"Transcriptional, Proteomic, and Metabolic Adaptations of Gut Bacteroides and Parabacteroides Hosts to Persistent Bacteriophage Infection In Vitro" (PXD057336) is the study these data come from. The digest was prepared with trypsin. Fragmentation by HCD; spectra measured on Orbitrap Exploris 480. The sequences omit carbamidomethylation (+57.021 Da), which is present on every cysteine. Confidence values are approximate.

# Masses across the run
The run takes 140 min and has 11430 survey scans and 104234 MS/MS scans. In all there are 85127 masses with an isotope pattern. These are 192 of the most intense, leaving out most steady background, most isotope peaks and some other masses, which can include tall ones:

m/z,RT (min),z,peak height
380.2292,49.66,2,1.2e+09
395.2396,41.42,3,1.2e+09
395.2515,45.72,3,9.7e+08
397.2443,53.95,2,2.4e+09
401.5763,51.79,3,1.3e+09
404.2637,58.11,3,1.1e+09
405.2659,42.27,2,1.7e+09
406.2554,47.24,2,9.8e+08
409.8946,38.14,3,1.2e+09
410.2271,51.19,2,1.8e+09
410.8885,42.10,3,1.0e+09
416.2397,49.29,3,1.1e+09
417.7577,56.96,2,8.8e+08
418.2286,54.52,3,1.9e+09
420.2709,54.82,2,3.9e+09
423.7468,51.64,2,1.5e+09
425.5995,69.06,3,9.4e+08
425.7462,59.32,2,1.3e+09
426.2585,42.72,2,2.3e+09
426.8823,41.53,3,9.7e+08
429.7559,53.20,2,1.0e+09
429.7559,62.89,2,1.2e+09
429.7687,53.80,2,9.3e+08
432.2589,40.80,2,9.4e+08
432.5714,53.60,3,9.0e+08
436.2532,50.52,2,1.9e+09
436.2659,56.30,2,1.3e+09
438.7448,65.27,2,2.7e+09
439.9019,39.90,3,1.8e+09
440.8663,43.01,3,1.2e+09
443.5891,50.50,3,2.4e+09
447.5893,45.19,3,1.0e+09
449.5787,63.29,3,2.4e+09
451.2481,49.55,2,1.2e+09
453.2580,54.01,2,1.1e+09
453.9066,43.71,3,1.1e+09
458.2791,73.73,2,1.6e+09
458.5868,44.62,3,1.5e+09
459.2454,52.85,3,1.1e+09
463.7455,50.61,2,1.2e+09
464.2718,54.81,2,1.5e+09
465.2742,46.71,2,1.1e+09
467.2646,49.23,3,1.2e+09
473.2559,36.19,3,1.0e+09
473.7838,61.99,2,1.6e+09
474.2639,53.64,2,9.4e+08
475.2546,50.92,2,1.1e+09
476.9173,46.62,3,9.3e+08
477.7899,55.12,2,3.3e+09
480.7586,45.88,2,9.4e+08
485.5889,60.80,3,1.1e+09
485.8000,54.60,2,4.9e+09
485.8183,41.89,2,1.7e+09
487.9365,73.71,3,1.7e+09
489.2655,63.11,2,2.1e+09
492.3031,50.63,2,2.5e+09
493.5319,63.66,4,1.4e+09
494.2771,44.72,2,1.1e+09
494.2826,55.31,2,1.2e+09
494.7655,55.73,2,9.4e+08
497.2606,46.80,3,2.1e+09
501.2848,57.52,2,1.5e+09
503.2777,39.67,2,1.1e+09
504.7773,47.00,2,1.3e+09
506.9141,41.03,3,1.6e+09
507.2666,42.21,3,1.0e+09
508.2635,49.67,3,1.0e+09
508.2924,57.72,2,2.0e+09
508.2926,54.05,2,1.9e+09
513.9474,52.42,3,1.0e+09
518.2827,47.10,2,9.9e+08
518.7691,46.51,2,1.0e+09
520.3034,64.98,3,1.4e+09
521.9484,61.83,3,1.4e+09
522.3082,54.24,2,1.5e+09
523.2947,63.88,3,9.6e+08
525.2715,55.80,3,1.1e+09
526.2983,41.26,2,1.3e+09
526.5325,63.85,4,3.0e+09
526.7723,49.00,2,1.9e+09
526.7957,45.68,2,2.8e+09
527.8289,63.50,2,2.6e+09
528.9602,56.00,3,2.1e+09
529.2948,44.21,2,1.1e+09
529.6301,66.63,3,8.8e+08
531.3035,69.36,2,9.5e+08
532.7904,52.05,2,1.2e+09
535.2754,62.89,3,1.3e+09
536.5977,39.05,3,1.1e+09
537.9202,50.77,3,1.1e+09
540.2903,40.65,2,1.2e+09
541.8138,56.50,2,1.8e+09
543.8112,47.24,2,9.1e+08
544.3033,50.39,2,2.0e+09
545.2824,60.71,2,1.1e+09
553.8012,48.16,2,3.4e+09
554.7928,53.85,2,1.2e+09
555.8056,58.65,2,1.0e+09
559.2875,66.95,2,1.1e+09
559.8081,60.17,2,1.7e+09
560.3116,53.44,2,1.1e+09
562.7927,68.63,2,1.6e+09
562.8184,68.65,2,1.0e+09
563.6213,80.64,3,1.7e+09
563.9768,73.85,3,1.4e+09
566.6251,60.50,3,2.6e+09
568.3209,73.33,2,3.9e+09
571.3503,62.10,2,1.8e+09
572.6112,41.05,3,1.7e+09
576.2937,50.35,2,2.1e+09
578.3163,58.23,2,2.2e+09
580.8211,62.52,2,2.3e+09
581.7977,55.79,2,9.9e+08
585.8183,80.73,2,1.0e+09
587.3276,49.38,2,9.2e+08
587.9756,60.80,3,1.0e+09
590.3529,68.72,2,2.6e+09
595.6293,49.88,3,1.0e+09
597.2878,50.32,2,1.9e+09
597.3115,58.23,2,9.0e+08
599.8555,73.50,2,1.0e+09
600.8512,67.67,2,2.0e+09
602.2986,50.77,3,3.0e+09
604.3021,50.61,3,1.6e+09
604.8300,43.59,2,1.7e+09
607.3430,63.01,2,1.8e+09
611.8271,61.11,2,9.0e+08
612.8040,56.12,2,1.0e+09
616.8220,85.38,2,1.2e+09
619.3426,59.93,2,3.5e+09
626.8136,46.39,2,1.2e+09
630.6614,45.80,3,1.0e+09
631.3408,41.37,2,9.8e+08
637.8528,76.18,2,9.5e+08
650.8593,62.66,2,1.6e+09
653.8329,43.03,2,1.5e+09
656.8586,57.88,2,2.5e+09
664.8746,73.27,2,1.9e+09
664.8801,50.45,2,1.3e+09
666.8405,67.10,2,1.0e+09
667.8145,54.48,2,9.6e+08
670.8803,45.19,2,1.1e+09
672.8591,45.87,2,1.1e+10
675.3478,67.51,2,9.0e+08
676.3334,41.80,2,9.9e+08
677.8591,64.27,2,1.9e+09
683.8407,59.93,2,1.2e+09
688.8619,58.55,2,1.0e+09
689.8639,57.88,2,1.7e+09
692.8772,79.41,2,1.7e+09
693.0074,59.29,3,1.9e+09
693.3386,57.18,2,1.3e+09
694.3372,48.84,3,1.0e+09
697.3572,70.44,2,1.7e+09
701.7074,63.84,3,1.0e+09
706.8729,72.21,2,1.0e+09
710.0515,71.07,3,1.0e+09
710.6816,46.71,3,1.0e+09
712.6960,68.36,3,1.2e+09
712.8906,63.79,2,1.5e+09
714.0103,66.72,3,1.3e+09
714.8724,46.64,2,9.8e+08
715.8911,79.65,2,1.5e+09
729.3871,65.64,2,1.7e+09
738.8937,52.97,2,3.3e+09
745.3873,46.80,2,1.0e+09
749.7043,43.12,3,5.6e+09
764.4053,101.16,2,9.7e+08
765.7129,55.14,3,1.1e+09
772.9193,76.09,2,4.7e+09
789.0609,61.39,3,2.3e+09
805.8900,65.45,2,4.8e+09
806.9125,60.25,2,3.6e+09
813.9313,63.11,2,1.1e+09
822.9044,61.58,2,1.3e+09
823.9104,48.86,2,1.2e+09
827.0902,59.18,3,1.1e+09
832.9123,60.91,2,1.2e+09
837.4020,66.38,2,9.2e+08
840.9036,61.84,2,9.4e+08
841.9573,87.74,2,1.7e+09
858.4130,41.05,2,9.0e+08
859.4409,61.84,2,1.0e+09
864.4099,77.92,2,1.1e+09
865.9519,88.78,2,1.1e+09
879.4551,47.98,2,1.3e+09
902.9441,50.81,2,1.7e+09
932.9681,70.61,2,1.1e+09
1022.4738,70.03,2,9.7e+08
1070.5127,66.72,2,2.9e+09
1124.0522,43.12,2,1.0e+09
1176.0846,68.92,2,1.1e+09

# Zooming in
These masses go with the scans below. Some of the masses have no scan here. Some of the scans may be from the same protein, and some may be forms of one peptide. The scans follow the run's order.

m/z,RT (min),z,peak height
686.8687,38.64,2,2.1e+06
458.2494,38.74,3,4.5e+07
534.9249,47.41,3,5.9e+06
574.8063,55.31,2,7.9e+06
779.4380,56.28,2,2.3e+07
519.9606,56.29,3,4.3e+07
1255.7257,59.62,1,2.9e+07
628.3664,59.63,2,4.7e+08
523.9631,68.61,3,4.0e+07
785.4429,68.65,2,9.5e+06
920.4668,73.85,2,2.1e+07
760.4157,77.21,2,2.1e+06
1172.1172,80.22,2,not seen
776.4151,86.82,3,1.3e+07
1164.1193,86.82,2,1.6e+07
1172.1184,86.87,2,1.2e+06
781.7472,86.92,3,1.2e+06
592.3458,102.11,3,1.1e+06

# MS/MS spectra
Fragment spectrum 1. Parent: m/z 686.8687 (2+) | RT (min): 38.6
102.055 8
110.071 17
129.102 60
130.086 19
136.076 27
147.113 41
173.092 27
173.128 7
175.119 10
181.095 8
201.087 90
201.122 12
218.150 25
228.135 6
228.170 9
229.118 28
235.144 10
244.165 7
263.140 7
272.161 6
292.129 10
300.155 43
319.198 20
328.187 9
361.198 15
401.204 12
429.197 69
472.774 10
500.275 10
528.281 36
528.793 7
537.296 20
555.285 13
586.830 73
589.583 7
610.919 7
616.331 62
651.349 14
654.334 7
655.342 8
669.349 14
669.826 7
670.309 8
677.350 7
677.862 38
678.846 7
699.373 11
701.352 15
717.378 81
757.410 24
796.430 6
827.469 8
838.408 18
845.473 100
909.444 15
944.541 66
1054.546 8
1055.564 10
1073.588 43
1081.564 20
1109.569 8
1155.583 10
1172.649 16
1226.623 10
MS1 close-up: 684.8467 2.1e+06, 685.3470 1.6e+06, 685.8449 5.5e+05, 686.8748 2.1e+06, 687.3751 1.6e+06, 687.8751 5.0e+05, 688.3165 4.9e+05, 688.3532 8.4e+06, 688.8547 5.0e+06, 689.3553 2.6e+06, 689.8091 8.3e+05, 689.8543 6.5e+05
Peak assignments: y1+ +K at 147.11 | y2+ +A at 218.15 | y3+ +T at 319.20 | y6+ +PAE at 616.33 | y7+ +T at 717.38 | y8+ +K at 845.47 | y9+ +V at 944.54 | y9++ at 472.77 | y10+ +E at 1073.59 | y10++ at 537.30 | y11+ +V at 1172.65 | y11++ at 586.83 | y12++ +E at 651.35 | b2+ +AE at 201.09 | b3+ +V at 300.16 | b4+ +E at 429.20 | b7+ +VKT at 757.41 | b10+ +PAE at 1054.55 | b11+ +T at 1155.58 | b12+ +A at 1226.62 | y1-H2O+ at 129.10 | y1-NH3+ at 130.09 | y2-NH3+ at 201.12 | y7-H2O+ at 699.37 | y8-H2O+ at 827.47 | y10-H2O+ at 1055.56 | a2+ at 173.09 | a3+ at 272.16 | a4+ at 401.20 | precursor-H2O++ at 677.86 | internal VK at 228.17 | internal EV at 229.12 | internal VEV at 328.19 | immonium E at 102.06
Best candidate: AEVEVKTPAETAK [0.99]
Protein: DUF4468 domain-containing protein (EAJ06_05180, A0A4Q5HJ39, Bacteroides intestinalis)

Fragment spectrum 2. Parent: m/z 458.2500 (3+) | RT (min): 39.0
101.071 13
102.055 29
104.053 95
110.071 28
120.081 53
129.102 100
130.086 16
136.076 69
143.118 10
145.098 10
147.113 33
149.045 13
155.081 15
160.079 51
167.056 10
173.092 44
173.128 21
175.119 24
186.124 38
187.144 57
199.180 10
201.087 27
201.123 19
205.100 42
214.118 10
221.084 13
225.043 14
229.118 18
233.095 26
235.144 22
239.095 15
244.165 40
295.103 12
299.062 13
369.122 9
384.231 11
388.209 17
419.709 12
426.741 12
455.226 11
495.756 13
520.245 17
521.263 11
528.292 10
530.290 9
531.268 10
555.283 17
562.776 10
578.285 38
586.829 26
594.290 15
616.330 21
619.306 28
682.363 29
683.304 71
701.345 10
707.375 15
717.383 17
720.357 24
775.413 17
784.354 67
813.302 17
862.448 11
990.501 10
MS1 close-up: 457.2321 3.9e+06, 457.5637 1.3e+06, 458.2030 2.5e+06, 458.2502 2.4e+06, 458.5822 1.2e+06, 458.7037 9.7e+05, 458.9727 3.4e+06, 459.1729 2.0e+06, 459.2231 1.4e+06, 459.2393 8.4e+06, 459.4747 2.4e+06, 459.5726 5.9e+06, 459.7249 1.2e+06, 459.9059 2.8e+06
The same neutral mass as scan 1, at another charge and at about the same time. Recurring here: scan 1's b2+, y1+, y6+, y7+ and y11++.
Peak assignments: y1+ +K at 147.11 | y6+ at 616.33 | y7+ +T at 717.38 | y11++ at 586.83 | b2+ +AE at 201.09 | y1-H2O+ at 129.10 | y1-NH3+ at 130.09 | y2-NH3+ at 201.12 | y10-H2O++ at 528.29 | a2+ at 173.09 | immonium E at 102.06
Best candidate: AEVEVKTPAETAK [0.90]
Protein: DUF4468 domain-containing protein (EAJ06_05180, A0A4Q5HJ39, Bacteroides intestinalis)

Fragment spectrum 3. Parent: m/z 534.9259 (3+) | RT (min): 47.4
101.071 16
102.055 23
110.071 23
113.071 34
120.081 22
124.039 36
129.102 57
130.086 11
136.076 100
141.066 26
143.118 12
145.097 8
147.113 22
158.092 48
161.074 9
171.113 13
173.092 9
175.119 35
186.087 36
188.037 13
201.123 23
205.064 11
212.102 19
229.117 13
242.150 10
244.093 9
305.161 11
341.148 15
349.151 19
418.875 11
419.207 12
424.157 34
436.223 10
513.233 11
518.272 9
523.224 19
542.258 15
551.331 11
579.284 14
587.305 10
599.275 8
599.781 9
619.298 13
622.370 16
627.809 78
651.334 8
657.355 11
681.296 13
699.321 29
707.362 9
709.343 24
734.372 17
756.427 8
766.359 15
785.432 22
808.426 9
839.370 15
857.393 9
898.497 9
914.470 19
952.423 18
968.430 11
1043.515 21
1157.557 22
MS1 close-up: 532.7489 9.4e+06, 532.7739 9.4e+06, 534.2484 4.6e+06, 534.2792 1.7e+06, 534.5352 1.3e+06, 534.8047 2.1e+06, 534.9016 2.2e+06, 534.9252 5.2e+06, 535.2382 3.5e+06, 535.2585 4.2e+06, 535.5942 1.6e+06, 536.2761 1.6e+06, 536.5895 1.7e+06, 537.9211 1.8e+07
Peak assignments: y1+ +R at 175.12 | y4+ +TFK at 551.33 | y5+ +A at 622.37 | y6+ +Y at 785.43 | y7+ +E at 914.47 | y8+ +E at 1043.52 | y9+ +N at 1157.56 | y9++ at 579.28 | y10++ +P at 627.81 | y10+++ at 418.88 | y11++ +Y at 709.34 | b2+ +NA at 186.09 | b3+ +Y at 349.15 | y10-NH3++ at 619.30 | a2+ at 158.09 | internal PNE at 341.15 | immonium E at 102.06 | immonium F at 120.08 | immonium Y at 136.08 | y10+++ iso1 at 419.21
Best candidate: NAYPNEEYATFKR [0.90]
Protein: DUF6089 domain-containing protein (EAJ06_03670, A0A4Q5HJN3, Bacteroides intestinalis)

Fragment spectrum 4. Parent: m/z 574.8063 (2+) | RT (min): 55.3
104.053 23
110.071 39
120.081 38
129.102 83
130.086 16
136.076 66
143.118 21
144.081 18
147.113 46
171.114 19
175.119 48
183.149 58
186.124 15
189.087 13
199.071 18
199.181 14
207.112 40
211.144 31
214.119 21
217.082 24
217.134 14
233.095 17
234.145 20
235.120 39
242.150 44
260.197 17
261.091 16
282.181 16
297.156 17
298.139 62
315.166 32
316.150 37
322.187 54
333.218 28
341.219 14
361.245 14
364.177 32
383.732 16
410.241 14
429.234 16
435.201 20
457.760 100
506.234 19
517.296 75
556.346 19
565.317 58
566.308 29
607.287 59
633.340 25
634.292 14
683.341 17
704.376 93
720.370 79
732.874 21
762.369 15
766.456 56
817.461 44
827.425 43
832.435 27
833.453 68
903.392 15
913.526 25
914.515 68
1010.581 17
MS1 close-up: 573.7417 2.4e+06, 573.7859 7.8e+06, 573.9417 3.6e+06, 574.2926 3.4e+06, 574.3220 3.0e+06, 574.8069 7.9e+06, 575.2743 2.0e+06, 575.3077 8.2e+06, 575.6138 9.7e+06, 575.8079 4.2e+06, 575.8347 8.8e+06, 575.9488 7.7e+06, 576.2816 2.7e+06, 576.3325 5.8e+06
Peak assignments: y1+ +K at 147.11 | y4+ +GCA at 435.20 | y5+ +A at 506.23 | y6+ +T at 607.29 | y7+ +L at 720.37 | y8+ +I at 833.45 | b2+ +DT at 217.08 | b3+ +V at 316.15 | b4+ +I at 429.23 | y1-H2O+ at 129.10 | y1-NH3+ at 130.09 | y9-H2O+ at 914.52 | y9-H2O++ at 457.76 | b2-H2O+ at 199.07 | b3-H2O+ at 298.14 | a2+ at 189.09
Best candidate: DTVILTAGCAK [0.90]
Protein: Hydroxylamine reductase (hcp, A0A139L9K5, Bacteroides intestinalis)

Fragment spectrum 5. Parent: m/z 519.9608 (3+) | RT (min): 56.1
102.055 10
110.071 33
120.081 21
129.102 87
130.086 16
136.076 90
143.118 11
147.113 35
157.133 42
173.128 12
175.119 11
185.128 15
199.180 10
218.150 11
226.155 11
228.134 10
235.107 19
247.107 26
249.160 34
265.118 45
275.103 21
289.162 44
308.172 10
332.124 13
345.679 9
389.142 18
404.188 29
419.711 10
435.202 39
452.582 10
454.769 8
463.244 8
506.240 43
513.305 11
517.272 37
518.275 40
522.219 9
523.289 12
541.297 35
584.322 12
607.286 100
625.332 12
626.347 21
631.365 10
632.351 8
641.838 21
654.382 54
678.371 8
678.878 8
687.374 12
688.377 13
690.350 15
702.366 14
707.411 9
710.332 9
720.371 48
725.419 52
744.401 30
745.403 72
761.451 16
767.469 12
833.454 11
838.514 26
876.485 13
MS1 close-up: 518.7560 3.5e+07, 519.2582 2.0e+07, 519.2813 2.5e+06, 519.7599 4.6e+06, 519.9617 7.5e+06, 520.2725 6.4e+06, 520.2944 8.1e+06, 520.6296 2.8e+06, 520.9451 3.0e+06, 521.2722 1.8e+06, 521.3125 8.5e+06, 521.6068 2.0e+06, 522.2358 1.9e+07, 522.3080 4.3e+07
Compared with scan 4, this peptide measures about 409.26 Da heavier. Shared peaks include scan 4's y1+, y4+, y5+, y6+, y7+ and y8+. Moved by the same mass: that scan's b2+ to 626.35 (b6+ here), b3+ to 725.42 (b7+ here).
Peak assignments: y1+ +K at 147.11 | y2+ +A at 218.15 | y4+ +GC at 435.20 | y5+ +A at 506.24 | y6+ +T at 607.29 | y7+ +L at 720.37 | y8+ +I at 833.45 | y13++ at 687.37 | b2+ +AL at 185.13 | b6+ at 626.35 | b7+ +V at 725.42 | y1-H2O+ at 129.10 | y1-NH3+ at 130.09 | y7-H2O+ at 702.37 | y13-H2O++ at 678.37 | b7-H2O+ at 707.41 | a2+ at 157.13 | internal PKDTV at 541.30 | internal PKDTVI at 654.38 | y13-H2O++ iso1 at 678.88
Best candidate: ALPKDTVILTAGCAK [0.99]
Protein: Hydroxylamine reductase (hcp, A0A139L9K5, Bacteroides intestinalis)

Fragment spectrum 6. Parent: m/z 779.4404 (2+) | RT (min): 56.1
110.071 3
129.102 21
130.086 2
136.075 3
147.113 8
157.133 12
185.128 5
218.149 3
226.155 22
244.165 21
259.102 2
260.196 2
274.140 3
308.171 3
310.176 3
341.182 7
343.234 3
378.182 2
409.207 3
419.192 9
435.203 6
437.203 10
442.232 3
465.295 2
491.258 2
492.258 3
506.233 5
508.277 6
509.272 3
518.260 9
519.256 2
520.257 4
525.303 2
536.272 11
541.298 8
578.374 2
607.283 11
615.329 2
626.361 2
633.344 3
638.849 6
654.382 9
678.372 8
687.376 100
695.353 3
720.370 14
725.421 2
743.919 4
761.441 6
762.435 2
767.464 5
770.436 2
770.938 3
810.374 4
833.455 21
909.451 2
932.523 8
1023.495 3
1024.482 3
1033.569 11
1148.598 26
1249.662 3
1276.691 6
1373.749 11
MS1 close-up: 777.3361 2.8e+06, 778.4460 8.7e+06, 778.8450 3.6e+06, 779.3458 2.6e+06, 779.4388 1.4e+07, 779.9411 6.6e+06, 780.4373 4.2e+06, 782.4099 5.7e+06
Same neutral mass as scan 5, in a different charge state and at about the same time. Shared peaks include scan 5's y1+, y2+, y4+, y5+, y6+, y7+, y8+ and y13++.
Peak assignments: y1+ +K at 147.11 | y2+ +A at 218.15 | y3+ +C at 378.18 | y4+ +G at 435.20 | y5+ +A at 506.23 | y6+ +T at 607.28 | y7+ +L at 720.37 | y8+ +I at 833.46 | y9+ +V at 932.52 | y10+ +T at 1033.57 | y11+ +D at 1148.60 | y12+ +K at 1276.69 | y12++ at 638.85 | y13+ +P at 1373.75 | y13++ at 687.38 | y14++ +L at 743.92 | b2+ +AL at 185.13 | b5+ +PKD at 525.30 | b7+ +TV at 725.42 | y1-H2O+ at 129.10 | y1-NH3+ at 130.09 | y13-H2O++ at 678.37 | b5-NH3+ at 508.28 | a2+ at 157.13 | precursor-H2O++ at 770.44 | internal PK at 226.16 | internal PKD at 341.18 | internal PKDT at 442.23 | internal PKDTV at 541.30 | internal PKDTVI at 654.38 | precursor-H2O++ iso1 at 770.94
Best candidate: ALPKDTVILTAGCAK [0.99]
Protein: Hydroxylamine reductase (hcp, A0A139L9K5, Bacteroides intestinalis)

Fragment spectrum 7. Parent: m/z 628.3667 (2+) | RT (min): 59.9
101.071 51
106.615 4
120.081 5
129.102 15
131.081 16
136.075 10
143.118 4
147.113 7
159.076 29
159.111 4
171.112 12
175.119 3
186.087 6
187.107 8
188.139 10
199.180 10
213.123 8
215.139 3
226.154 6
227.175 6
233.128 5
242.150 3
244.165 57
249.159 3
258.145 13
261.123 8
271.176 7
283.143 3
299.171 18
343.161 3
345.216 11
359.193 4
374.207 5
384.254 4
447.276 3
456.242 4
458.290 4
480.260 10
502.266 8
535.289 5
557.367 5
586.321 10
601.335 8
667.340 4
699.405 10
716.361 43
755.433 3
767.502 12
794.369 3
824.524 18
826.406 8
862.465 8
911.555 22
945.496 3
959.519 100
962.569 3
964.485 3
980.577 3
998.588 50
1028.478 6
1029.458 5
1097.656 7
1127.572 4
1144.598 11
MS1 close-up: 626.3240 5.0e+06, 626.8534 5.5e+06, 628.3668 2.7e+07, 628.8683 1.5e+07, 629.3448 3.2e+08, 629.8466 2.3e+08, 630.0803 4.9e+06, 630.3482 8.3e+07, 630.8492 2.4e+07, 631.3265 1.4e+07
Peak assignments: y1+ +K at 147.11 | y2+ +P at 244.17 | y3+ +T at 345.22 | y5+ +VI at 557.37 | y7+ +PI at 767.50 | y7++ at 384.25 | y8+ +G at 824.52 | y9+ +S at 911.56 | y10+ +S at 998.59 | y11+ +V at 1097.66 | b2+ +SA at 159.08 | b3+ +V at 258.15 | y1-H2O+ at 129.10 | y2-H2O+ at 226.15 | y9-H2O++ at 447.28 | y10-H2O+ at 980.58 | a2+ at 131.08
Best candidate: SAVSSGPIVITPK [0.99]
Protein: DUF4468 domain-containing protein (EAJ06_05180, A0A4Q5HJ39, Bacteroides intestinalis)
Likely interfering peptide: IGQPYIQVDPK [z=2] - b2+ at 171.11 | b3+ at 299.17 | y3+ at 359.19 | y5+ at 586.32 | y6+ at 699.41 | y7+ at 862.47 | y8+ at 959.52 | y10+ at 1144.60

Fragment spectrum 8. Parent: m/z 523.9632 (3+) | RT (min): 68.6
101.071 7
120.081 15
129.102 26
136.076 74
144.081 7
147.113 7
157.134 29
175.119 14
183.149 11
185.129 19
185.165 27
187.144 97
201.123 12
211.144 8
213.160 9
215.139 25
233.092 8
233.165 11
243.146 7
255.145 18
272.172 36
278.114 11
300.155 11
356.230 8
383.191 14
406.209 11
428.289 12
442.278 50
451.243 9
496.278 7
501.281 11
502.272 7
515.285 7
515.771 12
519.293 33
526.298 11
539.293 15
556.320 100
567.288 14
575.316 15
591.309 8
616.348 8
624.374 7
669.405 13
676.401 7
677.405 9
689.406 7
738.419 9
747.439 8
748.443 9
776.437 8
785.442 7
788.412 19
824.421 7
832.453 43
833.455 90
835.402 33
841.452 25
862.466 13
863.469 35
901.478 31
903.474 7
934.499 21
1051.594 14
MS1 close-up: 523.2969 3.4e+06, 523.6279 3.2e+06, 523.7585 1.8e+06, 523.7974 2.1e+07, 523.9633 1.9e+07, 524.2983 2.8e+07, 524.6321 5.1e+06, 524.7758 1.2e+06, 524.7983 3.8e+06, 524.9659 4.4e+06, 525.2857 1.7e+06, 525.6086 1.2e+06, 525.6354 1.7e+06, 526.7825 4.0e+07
Peak assignments: y1+ +R at 175.12 | y2+ +P at 272.17 | y4+ +GI at 442.28 | y5+ +N at 556.32 | y6+ +I at 669.41 | y8+ +GD at 841.45 | y10+ +PL at 1051.59 | y10++ at 526.30 | b2+ +YN at 278.11 | b3+ +K at 406.21 | b4+ +L at 519.29 | b5+ +P at 616.35 | b8+ +LGD at 901.48 | b8++ at 451.24 | y2-NH3+ at 255.15 | y5-NH3+ at 539.29 | y8-NH3+ at 824.42 | b4-H2O+ at 501.28 | precursor++ at 785.44 | internal NKL at 356.23 | internal PLGD at 383.19 | internal PLGDI at 496.28 | immonium Y at 136.08
Best candidate: YNKLPLGDINGIPR [0.99]
Protein: Hydroxylamine reductase (hcp, A0A139L9K5, Bacteroides intestinalis)

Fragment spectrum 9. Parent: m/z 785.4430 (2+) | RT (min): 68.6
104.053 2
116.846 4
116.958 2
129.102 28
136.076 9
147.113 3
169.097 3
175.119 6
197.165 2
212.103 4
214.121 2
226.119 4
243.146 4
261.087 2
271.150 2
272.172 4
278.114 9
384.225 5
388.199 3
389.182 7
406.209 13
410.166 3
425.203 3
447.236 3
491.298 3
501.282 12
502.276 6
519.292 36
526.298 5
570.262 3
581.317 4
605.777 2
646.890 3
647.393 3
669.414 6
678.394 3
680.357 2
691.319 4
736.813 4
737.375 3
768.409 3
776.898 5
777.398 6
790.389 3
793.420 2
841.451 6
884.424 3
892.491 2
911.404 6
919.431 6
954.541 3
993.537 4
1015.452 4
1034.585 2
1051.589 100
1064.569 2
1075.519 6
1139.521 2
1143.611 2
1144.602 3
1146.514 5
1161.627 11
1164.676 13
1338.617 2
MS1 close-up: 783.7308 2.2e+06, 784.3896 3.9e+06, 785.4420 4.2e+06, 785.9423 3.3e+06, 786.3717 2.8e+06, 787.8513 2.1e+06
The same neutral mass as scan 8, at another charge and at about the same time. Recurring here: scan 8's b2+, b3+, b4+, y1+, y2+, y8+, y10+ and y10++.
Peak assignments: y1+ +R at 175.12 | y2+ +P at 272.17 | y8+ at 841.45 | y9+ +L at 954.54 | y10+ +P at 1051.59 | y10++ at 526.30 | y11+ +L at 1164.68 | y12++ +K at 646.89 | b2+ +YN at 278.11 | b3+ +K at 406.21 | b4+ +L at 519.29 | b2-NH3+ at 261.09 | b3-H2O+ at 388.20 | b3-NH3+ at 389.18 | b4-H2O+ at 501.28 | a4+ at 491.30 | internal NK at 243.15 | immonium Y at 136.08 | y12++ iso1 at 647.39
Best candidate: YNKLPLGDINGIPR [0.99]
Protein: Hydroxylamine reductase (hcp, A0A139L9K5, Bacteroides intestinalis)

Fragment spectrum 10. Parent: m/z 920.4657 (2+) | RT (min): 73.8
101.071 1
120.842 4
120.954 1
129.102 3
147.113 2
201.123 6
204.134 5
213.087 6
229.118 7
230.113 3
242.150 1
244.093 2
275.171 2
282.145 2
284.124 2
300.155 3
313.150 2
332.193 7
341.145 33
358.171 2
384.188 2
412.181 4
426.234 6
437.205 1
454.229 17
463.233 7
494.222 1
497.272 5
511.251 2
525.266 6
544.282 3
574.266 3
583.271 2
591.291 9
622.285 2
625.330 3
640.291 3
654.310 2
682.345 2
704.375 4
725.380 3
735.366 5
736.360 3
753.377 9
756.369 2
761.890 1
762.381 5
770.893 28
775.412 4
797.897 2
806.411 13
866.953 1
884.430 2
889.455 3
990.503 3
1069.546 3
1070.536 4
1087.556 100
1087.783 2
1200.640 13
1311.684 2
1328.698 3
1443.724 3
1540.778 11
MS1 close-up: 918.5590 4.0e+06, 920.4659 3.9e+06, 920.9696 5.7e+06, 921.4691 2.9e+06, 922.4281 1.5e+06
Peak assignments: y1+ +K at 147.11 | y2+ +G at 204.13 | y3+ +A at 275.17 | y4+ +G at 332.19 | y5+ +M at 463.23 | y6+ +Q at 591.29 | y7+ +I at 704.38 | y8+ +A at 775.41 | y9+ +N at 889.46 | y10+ +T at 990.50 | y11+ +P at 1087.56 | y11++ at 544.28 | y12+ +L at 1200.64 | y13+ +Q at 1328.70 | y14+ +D at 1443.72 | y15+ +P at 1540.78 | y15++ at 770.89 | y16++ +A at 806.41 | b2+ +EV at 229.12 | b3+ +A at 300.16 | b6+ +PDQ at 640.29 | b7+ +L at 753.38 | y1-H2O+ at 129.10 | y6-NH3+ at 574.27 | y11-H2O+ at 1069.55 | y11-NH3+ at 1070.54 | y15-H2O++ at 761.89 | y15-NH3++ at 762.38 | y16-NH3++ at 797.90 | b3-H2O+ at 282.15 | b5-H2O+ at 494.22 | b6-H2O+ at 622.29 | b7-H2O+ at 735.37 | a2+ at 201.12 | a7+ at 725.38 | internal PD at 213.09 | internal QL at 242.15 | internal DQ at 244.09 | internal APD at 284.12 | internal PTN at 313.15 | internal PDQ at 341.15 | internal PTNA at 384.19 | internal APDQ at 412.18 | internal LPTN at 426.23 | internal PDQL at 454.23 | internal PTNAI at 497.27 | internal PTNAIQ at 625.33 | immonium Q at 101.07
Best candidate: EVAPDQLPTNAIQMGAGK [0.99]
Protein: DUF4468 domain-containing protein (EAJ06_05180, A0A4Q5HJ39, Bacteroides intestinalis)

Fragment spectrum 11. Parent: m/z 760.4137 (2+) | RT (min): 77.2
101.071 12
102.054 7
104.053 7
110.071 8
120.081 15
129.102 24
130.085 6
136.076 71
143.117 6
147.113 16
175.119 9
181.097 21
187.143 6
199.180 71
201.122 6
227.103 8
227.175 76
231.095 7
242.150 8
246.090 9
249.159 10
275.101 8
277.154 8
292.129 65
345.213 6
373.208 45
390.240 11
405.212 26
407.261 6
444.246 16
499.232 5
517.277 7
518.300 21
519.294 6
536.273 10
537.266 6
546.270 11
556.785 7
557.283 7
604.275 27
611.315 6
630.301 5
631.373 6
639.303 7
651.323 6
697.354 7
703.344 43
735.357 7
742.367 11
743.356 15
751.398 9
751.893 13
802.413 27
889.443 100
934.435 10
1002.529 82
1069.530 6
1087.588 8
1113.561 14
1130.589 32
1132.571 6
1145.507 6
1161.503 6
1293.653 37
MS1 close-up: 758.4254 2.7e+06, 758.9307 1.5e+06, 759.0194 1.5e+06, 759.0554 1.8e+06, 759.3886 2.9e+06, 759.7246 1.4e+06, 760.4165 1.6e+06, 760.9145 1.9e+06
Peak assignments: y1+ +K at 147.11 | y3+ +PE at 373.21 | y4+ +A at 444.25 | y5+ +C at 604.28 | y6+ +V at 703.34 | y7+ +V at 802.41 | y8+ +S at 889.44 | y9+ +L at 1002.53 | y10+ +Q at 1130.59 | y11+ +Y at 1293.65 | b2+ +IL at 227.18 | b3+ +Y at 390.24 | b4+ +Q at 518.30 | y1-H2O+ at 129.10 | y1-NH3+ at 130.09 | y10-NH3+ at 1113.56 | y10-NH3++ at 557.28 | a2+ at 199.18 | precursor-NH3++ at 751.89 | internal LS at 201.12 | internal PE at 227.10 | internal QL at 242.15 | internal LY-CO at 249.16 | internal LY at 277.15 | internal YQ at 292.13 | internal LYQ at 405.21 | immonium Q at 101.07 | immonium E at 102.05 | immonium Y at 136.08
Best candidate: ILYQLSVVCAPEK [0.99]
Protein: DUF4468 domain-containing protein (EAJ06_05180, A0A4Q5HJ39, Bacteroides intestinalis)

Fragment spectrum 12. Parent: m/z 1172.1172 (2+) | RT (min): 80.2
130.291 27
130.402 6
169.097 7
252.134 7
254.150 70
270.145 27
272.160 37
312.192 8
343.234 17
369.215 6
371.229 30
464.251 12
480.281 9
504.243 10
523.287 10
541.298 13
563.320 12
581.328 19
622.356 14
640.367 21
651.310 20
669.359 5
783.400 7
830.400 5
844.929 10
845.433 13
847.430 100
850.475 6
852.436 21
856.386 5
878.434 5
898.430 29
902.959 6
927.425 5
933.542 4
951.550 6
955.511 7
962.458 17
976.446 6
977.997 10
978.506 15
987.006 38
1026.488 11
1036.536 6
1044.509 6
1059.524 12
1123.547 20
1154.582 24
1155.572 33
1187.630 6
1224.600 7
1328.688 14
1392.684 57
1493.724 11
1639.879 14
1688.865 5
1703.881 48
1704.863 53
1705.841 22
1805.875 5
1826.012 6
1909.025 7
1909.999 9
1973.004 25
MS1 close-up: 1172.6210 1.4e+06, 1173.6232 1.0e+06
Peak assignments: y4+ at 464.25 | y8+ at 856.39 | y9+ +A at 927.43 | y10+ +V at 1026.49 | y11+ +P at 1123.55 | y12+ +T at 1224.60 | y14+ +PA at 1392.68 | y15+ +T at 1493.72 | y17+ +PL at 1703.88 | y17++ at 852.44 | y18++ +T at 902.96 | y20+ +PA at 1973.00 | y20++ at 987.01 | y21++ +V at 1036.54 | b3+ +ATV at 272.16 | b4+ +V at 371.23 | b7+ +PAT at 640.37 | b10+ +PLT at 951.55 | y14-CH4SO+ at 1328.69 | y17-CH4SO+ at 1639.88 | y20-H2O++ at 978.00 | b3-H2O+ at 254.15 | b7-H2O+ at 622.36 | b10-H2O+ at 933.54 | a4+ at 343.23 | internal PA at 169.10 | internal PAT-H2O at 252.13 | internal PAT at 270.15 | internal TPL at 312.19 | internal VPAT at 369.22 | internal PATPL at 480.28 | internal PATPLT at 581.33 | y20-H2O++ iso1 at 978.51
Best candidate: ATVVPATPLTPATPVASGTM[Oxidation]PGYK [0.99]
Protein: DUF4468 domain-containing protein (EAJ06_05180, A0A4Q5HJ39, Bacteroides intestinalis)

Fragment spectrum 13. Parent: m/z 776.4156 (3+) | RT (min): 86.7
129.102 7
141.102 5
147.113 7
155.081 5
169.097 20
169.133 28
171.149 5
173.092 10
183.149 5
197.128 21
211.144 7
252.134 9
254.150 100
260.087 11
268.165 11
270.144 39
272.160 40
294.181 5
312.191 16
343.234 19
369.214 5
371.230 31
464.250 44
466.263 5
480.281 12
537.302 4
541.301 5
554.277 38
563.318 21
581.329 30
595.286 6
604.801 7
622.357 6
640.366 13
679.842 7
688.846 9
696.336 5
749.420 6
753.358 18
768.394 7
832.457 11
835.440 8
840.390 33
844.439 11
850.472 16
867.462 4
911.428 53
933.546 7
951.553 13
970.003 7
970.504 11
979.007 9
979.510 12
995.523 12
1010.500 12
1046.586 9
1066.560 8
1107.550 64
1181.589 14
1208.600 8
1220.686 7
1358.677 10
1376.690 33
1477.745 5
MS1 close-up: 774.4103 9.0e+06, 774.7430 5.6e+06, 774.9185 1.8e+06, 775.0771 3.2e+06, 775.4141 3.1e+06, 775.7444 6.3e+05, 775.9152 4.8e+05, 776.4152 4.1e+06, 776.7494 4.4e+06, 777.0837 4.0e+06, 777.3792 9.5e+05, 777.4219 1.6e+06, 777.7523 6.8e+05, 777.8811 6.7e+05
Relative to scan 12, this peptide measures about 15.99 Da lighter. Recurring here: that scan's b3+, b4+, b7+, b10+ and y4+. Shifted by that mass: that scan's y8+ to 840.39, y9+ to 911.43, y10+ to 1010.50, y11+ to 1107.55, y12+ to 1208.60.
Peak assignments: y1+ +K at 147.11 | y4+ +PGY at 464.25 | y5+ +M at 595.29 | y6+ +T at 696.34 | y7+ +G at 753.36 | y8+ +S at 840.39 | y9+ +A at 911.43 | y10+ +V at 1010.50 | y11+ +P at 1107.55 | y11++ at 554.28 | y12+ +T at 1208.60 | y12++ at 604.80 | y14+ +PA at 1376.69 | y14++ at 688.85 | y15+ +T at 1477.75 | y17++ +PL at 844.44 | y20++ +PAT at 979.01 | b2+ +AT at 173.09 | b3+ +V at 272.16 | b4+ +V at 371.23 | b7+ +PAT at 640.37 | b10+ +PLT at 951.55 | b13+ +PAT at 1220.69 | y1-H2O+ at 129.10 | y14-H2O+ at 1358.68 | y14-H2O++ at 679.84 | y17-H2O++ at 835.44 | y20-H2O++ at 970.00 | b2-H2O+ at 155.08 | b3-H2O+ at 254.15 | b7-H2O+ at 622.36 | b10-H2O+ at 933.55 | a4+ at 343.23 | internal PA-CO at 141.10 | internal PA at 169.10 | internal VP-CO at 169.13 | internal PL-CO at 183.15 | internal VP at 197.13 | internal PL at 211.14 | internal PAT-H2O at 252.13 | internal VPA at 268.17 | internal PAT at 270.14 | internal TPL-H2O at 294.18 | internal TPL at 312.19 | internal VPAT at 369.21 | internal PATPV at 466.26 | internal PATPL at 480.28 | internal PATPVA at 537.30 | internal PATPLT at 581.33 | y20-H2O++ iso1 at 970.50 | y20++ iso1 at 979.51
Best candidate: ATVVPATPLTPATPVASGTMPGYK [0.99]
Protein: DUF4468 domain-containing protein (EAJ06_05180, A0A4Q5HJ39, Bacteroides intestinalis)
Likely interfering peptide: SGDIDAGAVTFIMEK [z=2] - b3+ at 260.09 | y6+ at 768.39 | y7+ at 867.46 | y9+ at 995.52 | y10+ at 1066.56 | y11+ at 1181.59

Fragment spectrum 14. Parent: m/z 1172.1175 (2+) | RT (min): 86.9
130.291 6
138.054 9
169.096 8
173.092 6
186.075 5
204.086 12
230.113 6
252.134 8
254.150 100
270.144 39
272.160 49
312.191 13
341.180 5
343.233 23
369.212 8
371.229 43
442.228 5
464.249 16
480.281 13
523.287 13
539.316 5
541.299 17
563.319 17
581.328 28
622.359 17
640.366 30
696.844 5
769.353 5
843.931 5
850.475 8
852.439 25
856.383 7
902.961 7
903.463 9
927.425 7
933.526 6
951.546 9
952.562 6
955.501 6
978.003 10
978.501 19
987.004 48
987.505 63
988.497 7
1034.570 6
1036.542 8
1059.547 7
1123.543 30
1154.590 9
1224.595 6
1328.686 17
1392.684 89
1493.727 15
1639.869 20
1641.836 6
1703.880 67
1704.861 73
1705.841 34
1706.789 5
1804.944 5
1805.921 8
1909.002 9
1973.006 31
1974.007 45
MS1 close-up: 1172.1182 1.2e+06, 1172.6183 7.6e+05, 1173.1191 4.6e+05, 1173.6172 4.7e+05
Same precursor as scan 12, but 7 min later. The peaks in common include scan 12's y14+, y15+, y17+, y17++, y18++, y20+, y20++ and y21++.
Peak assignments: y4+ at 464.25 | y7+ +GTM[Oxidation] at 769.35 | y8+ +S at 856.38 | y9+ +A at 927.43 | y11+ +PV at 1123.54 | y12+ +T at 1224.60 | y14+ +PA at 1392.68 | y14++ at 696.84 | y15+ +T at 1493.73 | y17+ +PL at 1703.88 | y17++ at 852.44 | y18++ +T at 902.96 | y20+ +PA at 1973.01 | y20++ at 987.00 | y21++ +V at 1036.54 | b2+ +AT at 173.09 | b3+ +V at 272.16 | b4+ +V at 371.23 | b6+ +PA at 539.32 | b7+ +T at 640.37 | b10+ +PLT at 951.55 | y11-CH4SO+ at 1059.55 | y14-CH4SO+ at 1328.69 | y17-CH4SO+ at 1639.87 | y17-NH3++ at 843.93 | y20-CH4SO+ at 1909.00 | y20-H2O++ at 978.00 | y20-NH3++ at 978.50 | b3-H2O+ at 254.15 | b7-H2O+ at 622.36 | a4+ at 343.23 | internal PA at 169.10 | internal PAT-H2O at 252.13 | internal PAT at 270.14 | internal TPL at 312.19 | internal VPAT at 369.21 | internal PATPL at 480.28 | internal PATPLT at 581.33 | y18++ iso1 at 903.46 | y20++ iso1 at 987.51 | y20+ iso1 at 1974.01
Best candidate: ATVVPATPLTPATPVASGTM[Oxidation]PGYK [0.99]
Protein: DUF4468 domain-containing protein (EAJ06_05180, A0A4Q5HJ39, Bacteroides intestinalis)

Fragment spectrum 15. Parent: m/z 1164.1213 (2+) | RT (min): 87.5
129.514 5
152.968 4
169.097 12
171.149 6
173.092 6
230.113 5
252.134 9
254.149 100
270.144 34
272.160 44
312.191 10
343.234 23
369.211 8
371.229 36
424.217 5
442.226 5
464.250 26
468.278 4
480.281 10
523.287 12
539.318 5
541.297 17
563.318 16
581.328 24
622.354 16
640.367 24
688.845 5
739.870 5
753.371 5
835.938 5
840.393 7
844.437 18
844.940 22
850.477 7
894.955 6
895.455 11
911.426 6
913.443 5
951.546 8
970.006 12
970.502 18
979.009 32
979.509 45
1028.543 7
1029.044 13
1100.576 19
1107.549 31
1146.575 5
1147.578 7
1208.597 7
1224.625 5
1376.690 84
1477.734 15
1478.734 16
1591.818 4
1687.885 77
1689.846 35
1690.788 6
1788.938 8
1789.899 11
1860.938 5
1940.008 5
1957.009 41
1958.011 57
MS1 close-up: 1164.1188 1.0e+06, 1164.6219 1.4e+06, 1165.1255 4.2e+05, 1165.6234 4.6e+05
The same neutral mass as scan 13, in a different charge state. Shared peaks include that scan's y9+, y11+, y12+, y14+, y14++, y15+, y17++ and y20++.
Peak assignments: y4+ at 464.25 | y8+ at 840.39 | y9+ +A at 911.43 | y11+ +PV at 1107.55 | y12+ +T at 1208.60 | y14+ +PA at 1376.69 | y14++ at 688.85 | y15+ +T at 1477.73 | y17+ +PL at 1687.89 | y17++ at 844.44 | y18+ +T at 1788.94 | y18++ at 894.96 | y20+ +PA at 1957.01 | y20++ at 979.01 | y21++ +V at 1028.54 | b2+ +AT at 173.09 | b3+ +V at 272.16 | b4+ +V at 371.23 | b5+ +P at 468.28 | b6+ +A at 539.32 | b7+ +T at 640.37 | b10+ +PLT at 951.55 | y20-H2O++ at 970.01 | y20-NH3++ at 970.50 | b3-H2O+ at 254.15 | b7-H2O+ at 622.35 | a4+ at 343.23 | internal PA at 169.10 | internal PAT-H2O at 252.13 | internal PAT at 270.14 | internal TPL at 312.19 | internal VPAT at 369.21 | internal PATPL at 480.28 | internal PATPLT at 581.33 | y17++ iso1 at 844.94 | y18++ iso1 at 895.46 | y20++ iso1 at 979.51 | y21++ iso1 at 1029.04 | y15+ iso1 at 1478.73 | y20+ iso1 at 1958.01
Best candidate: ATVVPATPLTPATPVASGTMPGYK [0.99]
Protein: DUF4468 domain-containing protein (EAJ06_05180, A0A4Q5HJ39, Bacteroides intestinalis)

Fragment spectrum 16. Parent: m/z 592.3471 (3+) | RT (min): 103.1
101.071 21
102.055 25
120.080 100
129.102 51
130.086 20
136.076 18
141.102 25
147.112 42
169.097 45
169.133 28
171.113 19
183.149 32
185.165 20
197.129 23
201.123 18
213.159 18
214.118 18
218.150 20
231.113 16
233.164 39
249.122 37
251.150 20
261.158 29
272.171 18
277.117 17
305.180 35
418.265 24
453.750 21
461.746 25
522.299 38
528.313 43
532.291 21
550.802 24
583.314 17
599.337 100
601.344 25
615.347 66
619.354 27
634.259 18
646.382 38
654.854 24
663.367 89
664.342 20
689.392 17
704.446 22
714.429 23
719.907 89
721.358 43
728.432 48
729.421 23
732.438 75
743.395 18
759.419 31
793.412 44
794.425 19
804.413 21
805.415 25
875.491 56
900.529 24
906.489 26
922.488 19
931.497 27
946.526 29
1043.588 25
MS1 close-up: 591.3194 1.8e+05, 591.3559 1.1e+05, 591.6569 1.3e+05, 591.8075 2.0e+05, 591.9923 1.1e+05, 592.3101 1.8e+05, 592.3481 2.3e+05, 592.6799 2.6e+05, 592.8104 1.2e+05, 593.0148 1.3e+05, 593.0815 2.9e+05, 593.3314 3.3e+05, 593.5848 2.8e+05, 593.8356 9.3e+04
Peak assignments: y1+ +K at 147.11 | y2+ +A at 218.15 | y5+ +PNV at 528.31 | y6+ +S at 615.35 | y7+ +L at 728.43 | y8+ +F at 875.49 | y9+ +A at 946.53 | y10+ +P at 1043.59 | y10++ at 522.30 | b2+ +IH at 251.15 | b6+ at 619.35 | b7+ +L at 732.44 | b9+ +PA at 900.53 | y1-H2O+ at 129.10 | y1-NH3+ at 130.09 | y2-NH3+ at 201.12 | b6-H2O+ at 601.34 | b7-H2O+ at 714.43 | a7+ at 704.45 | immonium F at 120.08
Best candidate: IHLGPTLPAFLSPNVAK [0.99]
Protein: Hydroxylamine reductase (hcp, A0A139L9K5, Bacteroides intestinalis)
Likely interfering peptide: EFLM[Oxidation]DILSAK [z=2] - b2+ at 277.12 | y3+ at 305.18 | y4+ at 418.27 | y7+ at 793.41 | y8+ at 906.49

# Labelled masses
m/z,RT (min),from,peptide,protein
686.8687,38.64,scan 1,AEVEVKTPAETAK,DUF4468 domain-containing protein (A0A4Q5HJ39)
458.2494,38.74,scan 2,AEVEVKTPAETAK,DUF4468 domain-containing protein (A0A4Q5HJ39)
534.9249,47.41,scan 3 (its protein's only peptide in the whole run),NAYPNEEYATFKR,DUF6089 domain-containing protein (A0A4Q5HJN3) (rests on one peptide)
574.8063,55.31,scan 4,DTVILTAGCAK,hcp
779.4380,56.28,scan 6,ALPKDTVILTAGCAK,hcp
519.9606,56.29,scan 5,ALPKDTVILTAGCAK,hcp
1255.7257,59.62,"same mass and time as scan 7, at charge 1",SAVSSGPIVITPK,DUF4468 domain-containing protein (A0A4Q5HJ39)
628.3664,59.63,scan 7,SAVSSGPIVITPK,DUF4468 domain-containing protein (A0A4Q5HJ39)
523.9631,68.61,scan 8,YNKLPLGDINGIPR,hcp
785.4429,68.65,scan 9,YNKLPLGDINGIPR,hcp
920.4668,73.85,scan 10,EVAPDQLPTNAIQMGAGK,DUF4468 domain-containing protein (A0A4Q5HJ39)
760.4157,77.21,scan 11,ILYQLSVVCAPEK,DUF4468 domain-containing protein (A0A4Q5HJ39)
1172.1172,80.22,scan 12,ATVVPATPLTPATPVASGTM[Oxidation]PGYK,DUF4468 domain-containing protein (A0A4Q5HJ39)
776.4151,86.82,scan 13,ATVVPATPLTPATPVASGTMPGYK,DUF4468 domain-containing protein (A0A4Q5HJ39)
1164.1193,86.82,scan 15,ATVVPATPLTPATPVASGTMPGYK,DUF4468 domain-containing protein (A0A4Q5HJ39)
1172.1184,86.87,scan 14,ATVVPATPLTPATPVASGTM[Oxidation]PGYK,DUF4468 domain-containing protein (A0A4Q5HJ39)
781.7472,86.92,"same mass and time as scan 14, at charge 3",ATVVPATPLTPATPVASGTM[Oxidation]PGYK,DUF4468 domain-containing protein (A0A4Q5HJ39)
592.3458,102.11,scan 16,IHLGPTLPAFLSPNVAK,hcp

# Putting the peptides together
- Scans 1, 2, 7, 10, 11, 12, 13, 14 and 15: 5 peptides of DUF4468 domain-containing protein (EAJ06_05180, A0A4Q5HJ39, Bacteroides intestinalis). These scans cover residues 116-128 and 214-281 of its 376 residues.
- Scans 4, 5, 6, 8, 9 and 16: 4 peptides of Hydroxylamine reductase (hcp, A0A139L9K5, Bacteroides intestinalis). These scans cover residues 421-435, 438-451 and 511-527 of its 551 residues.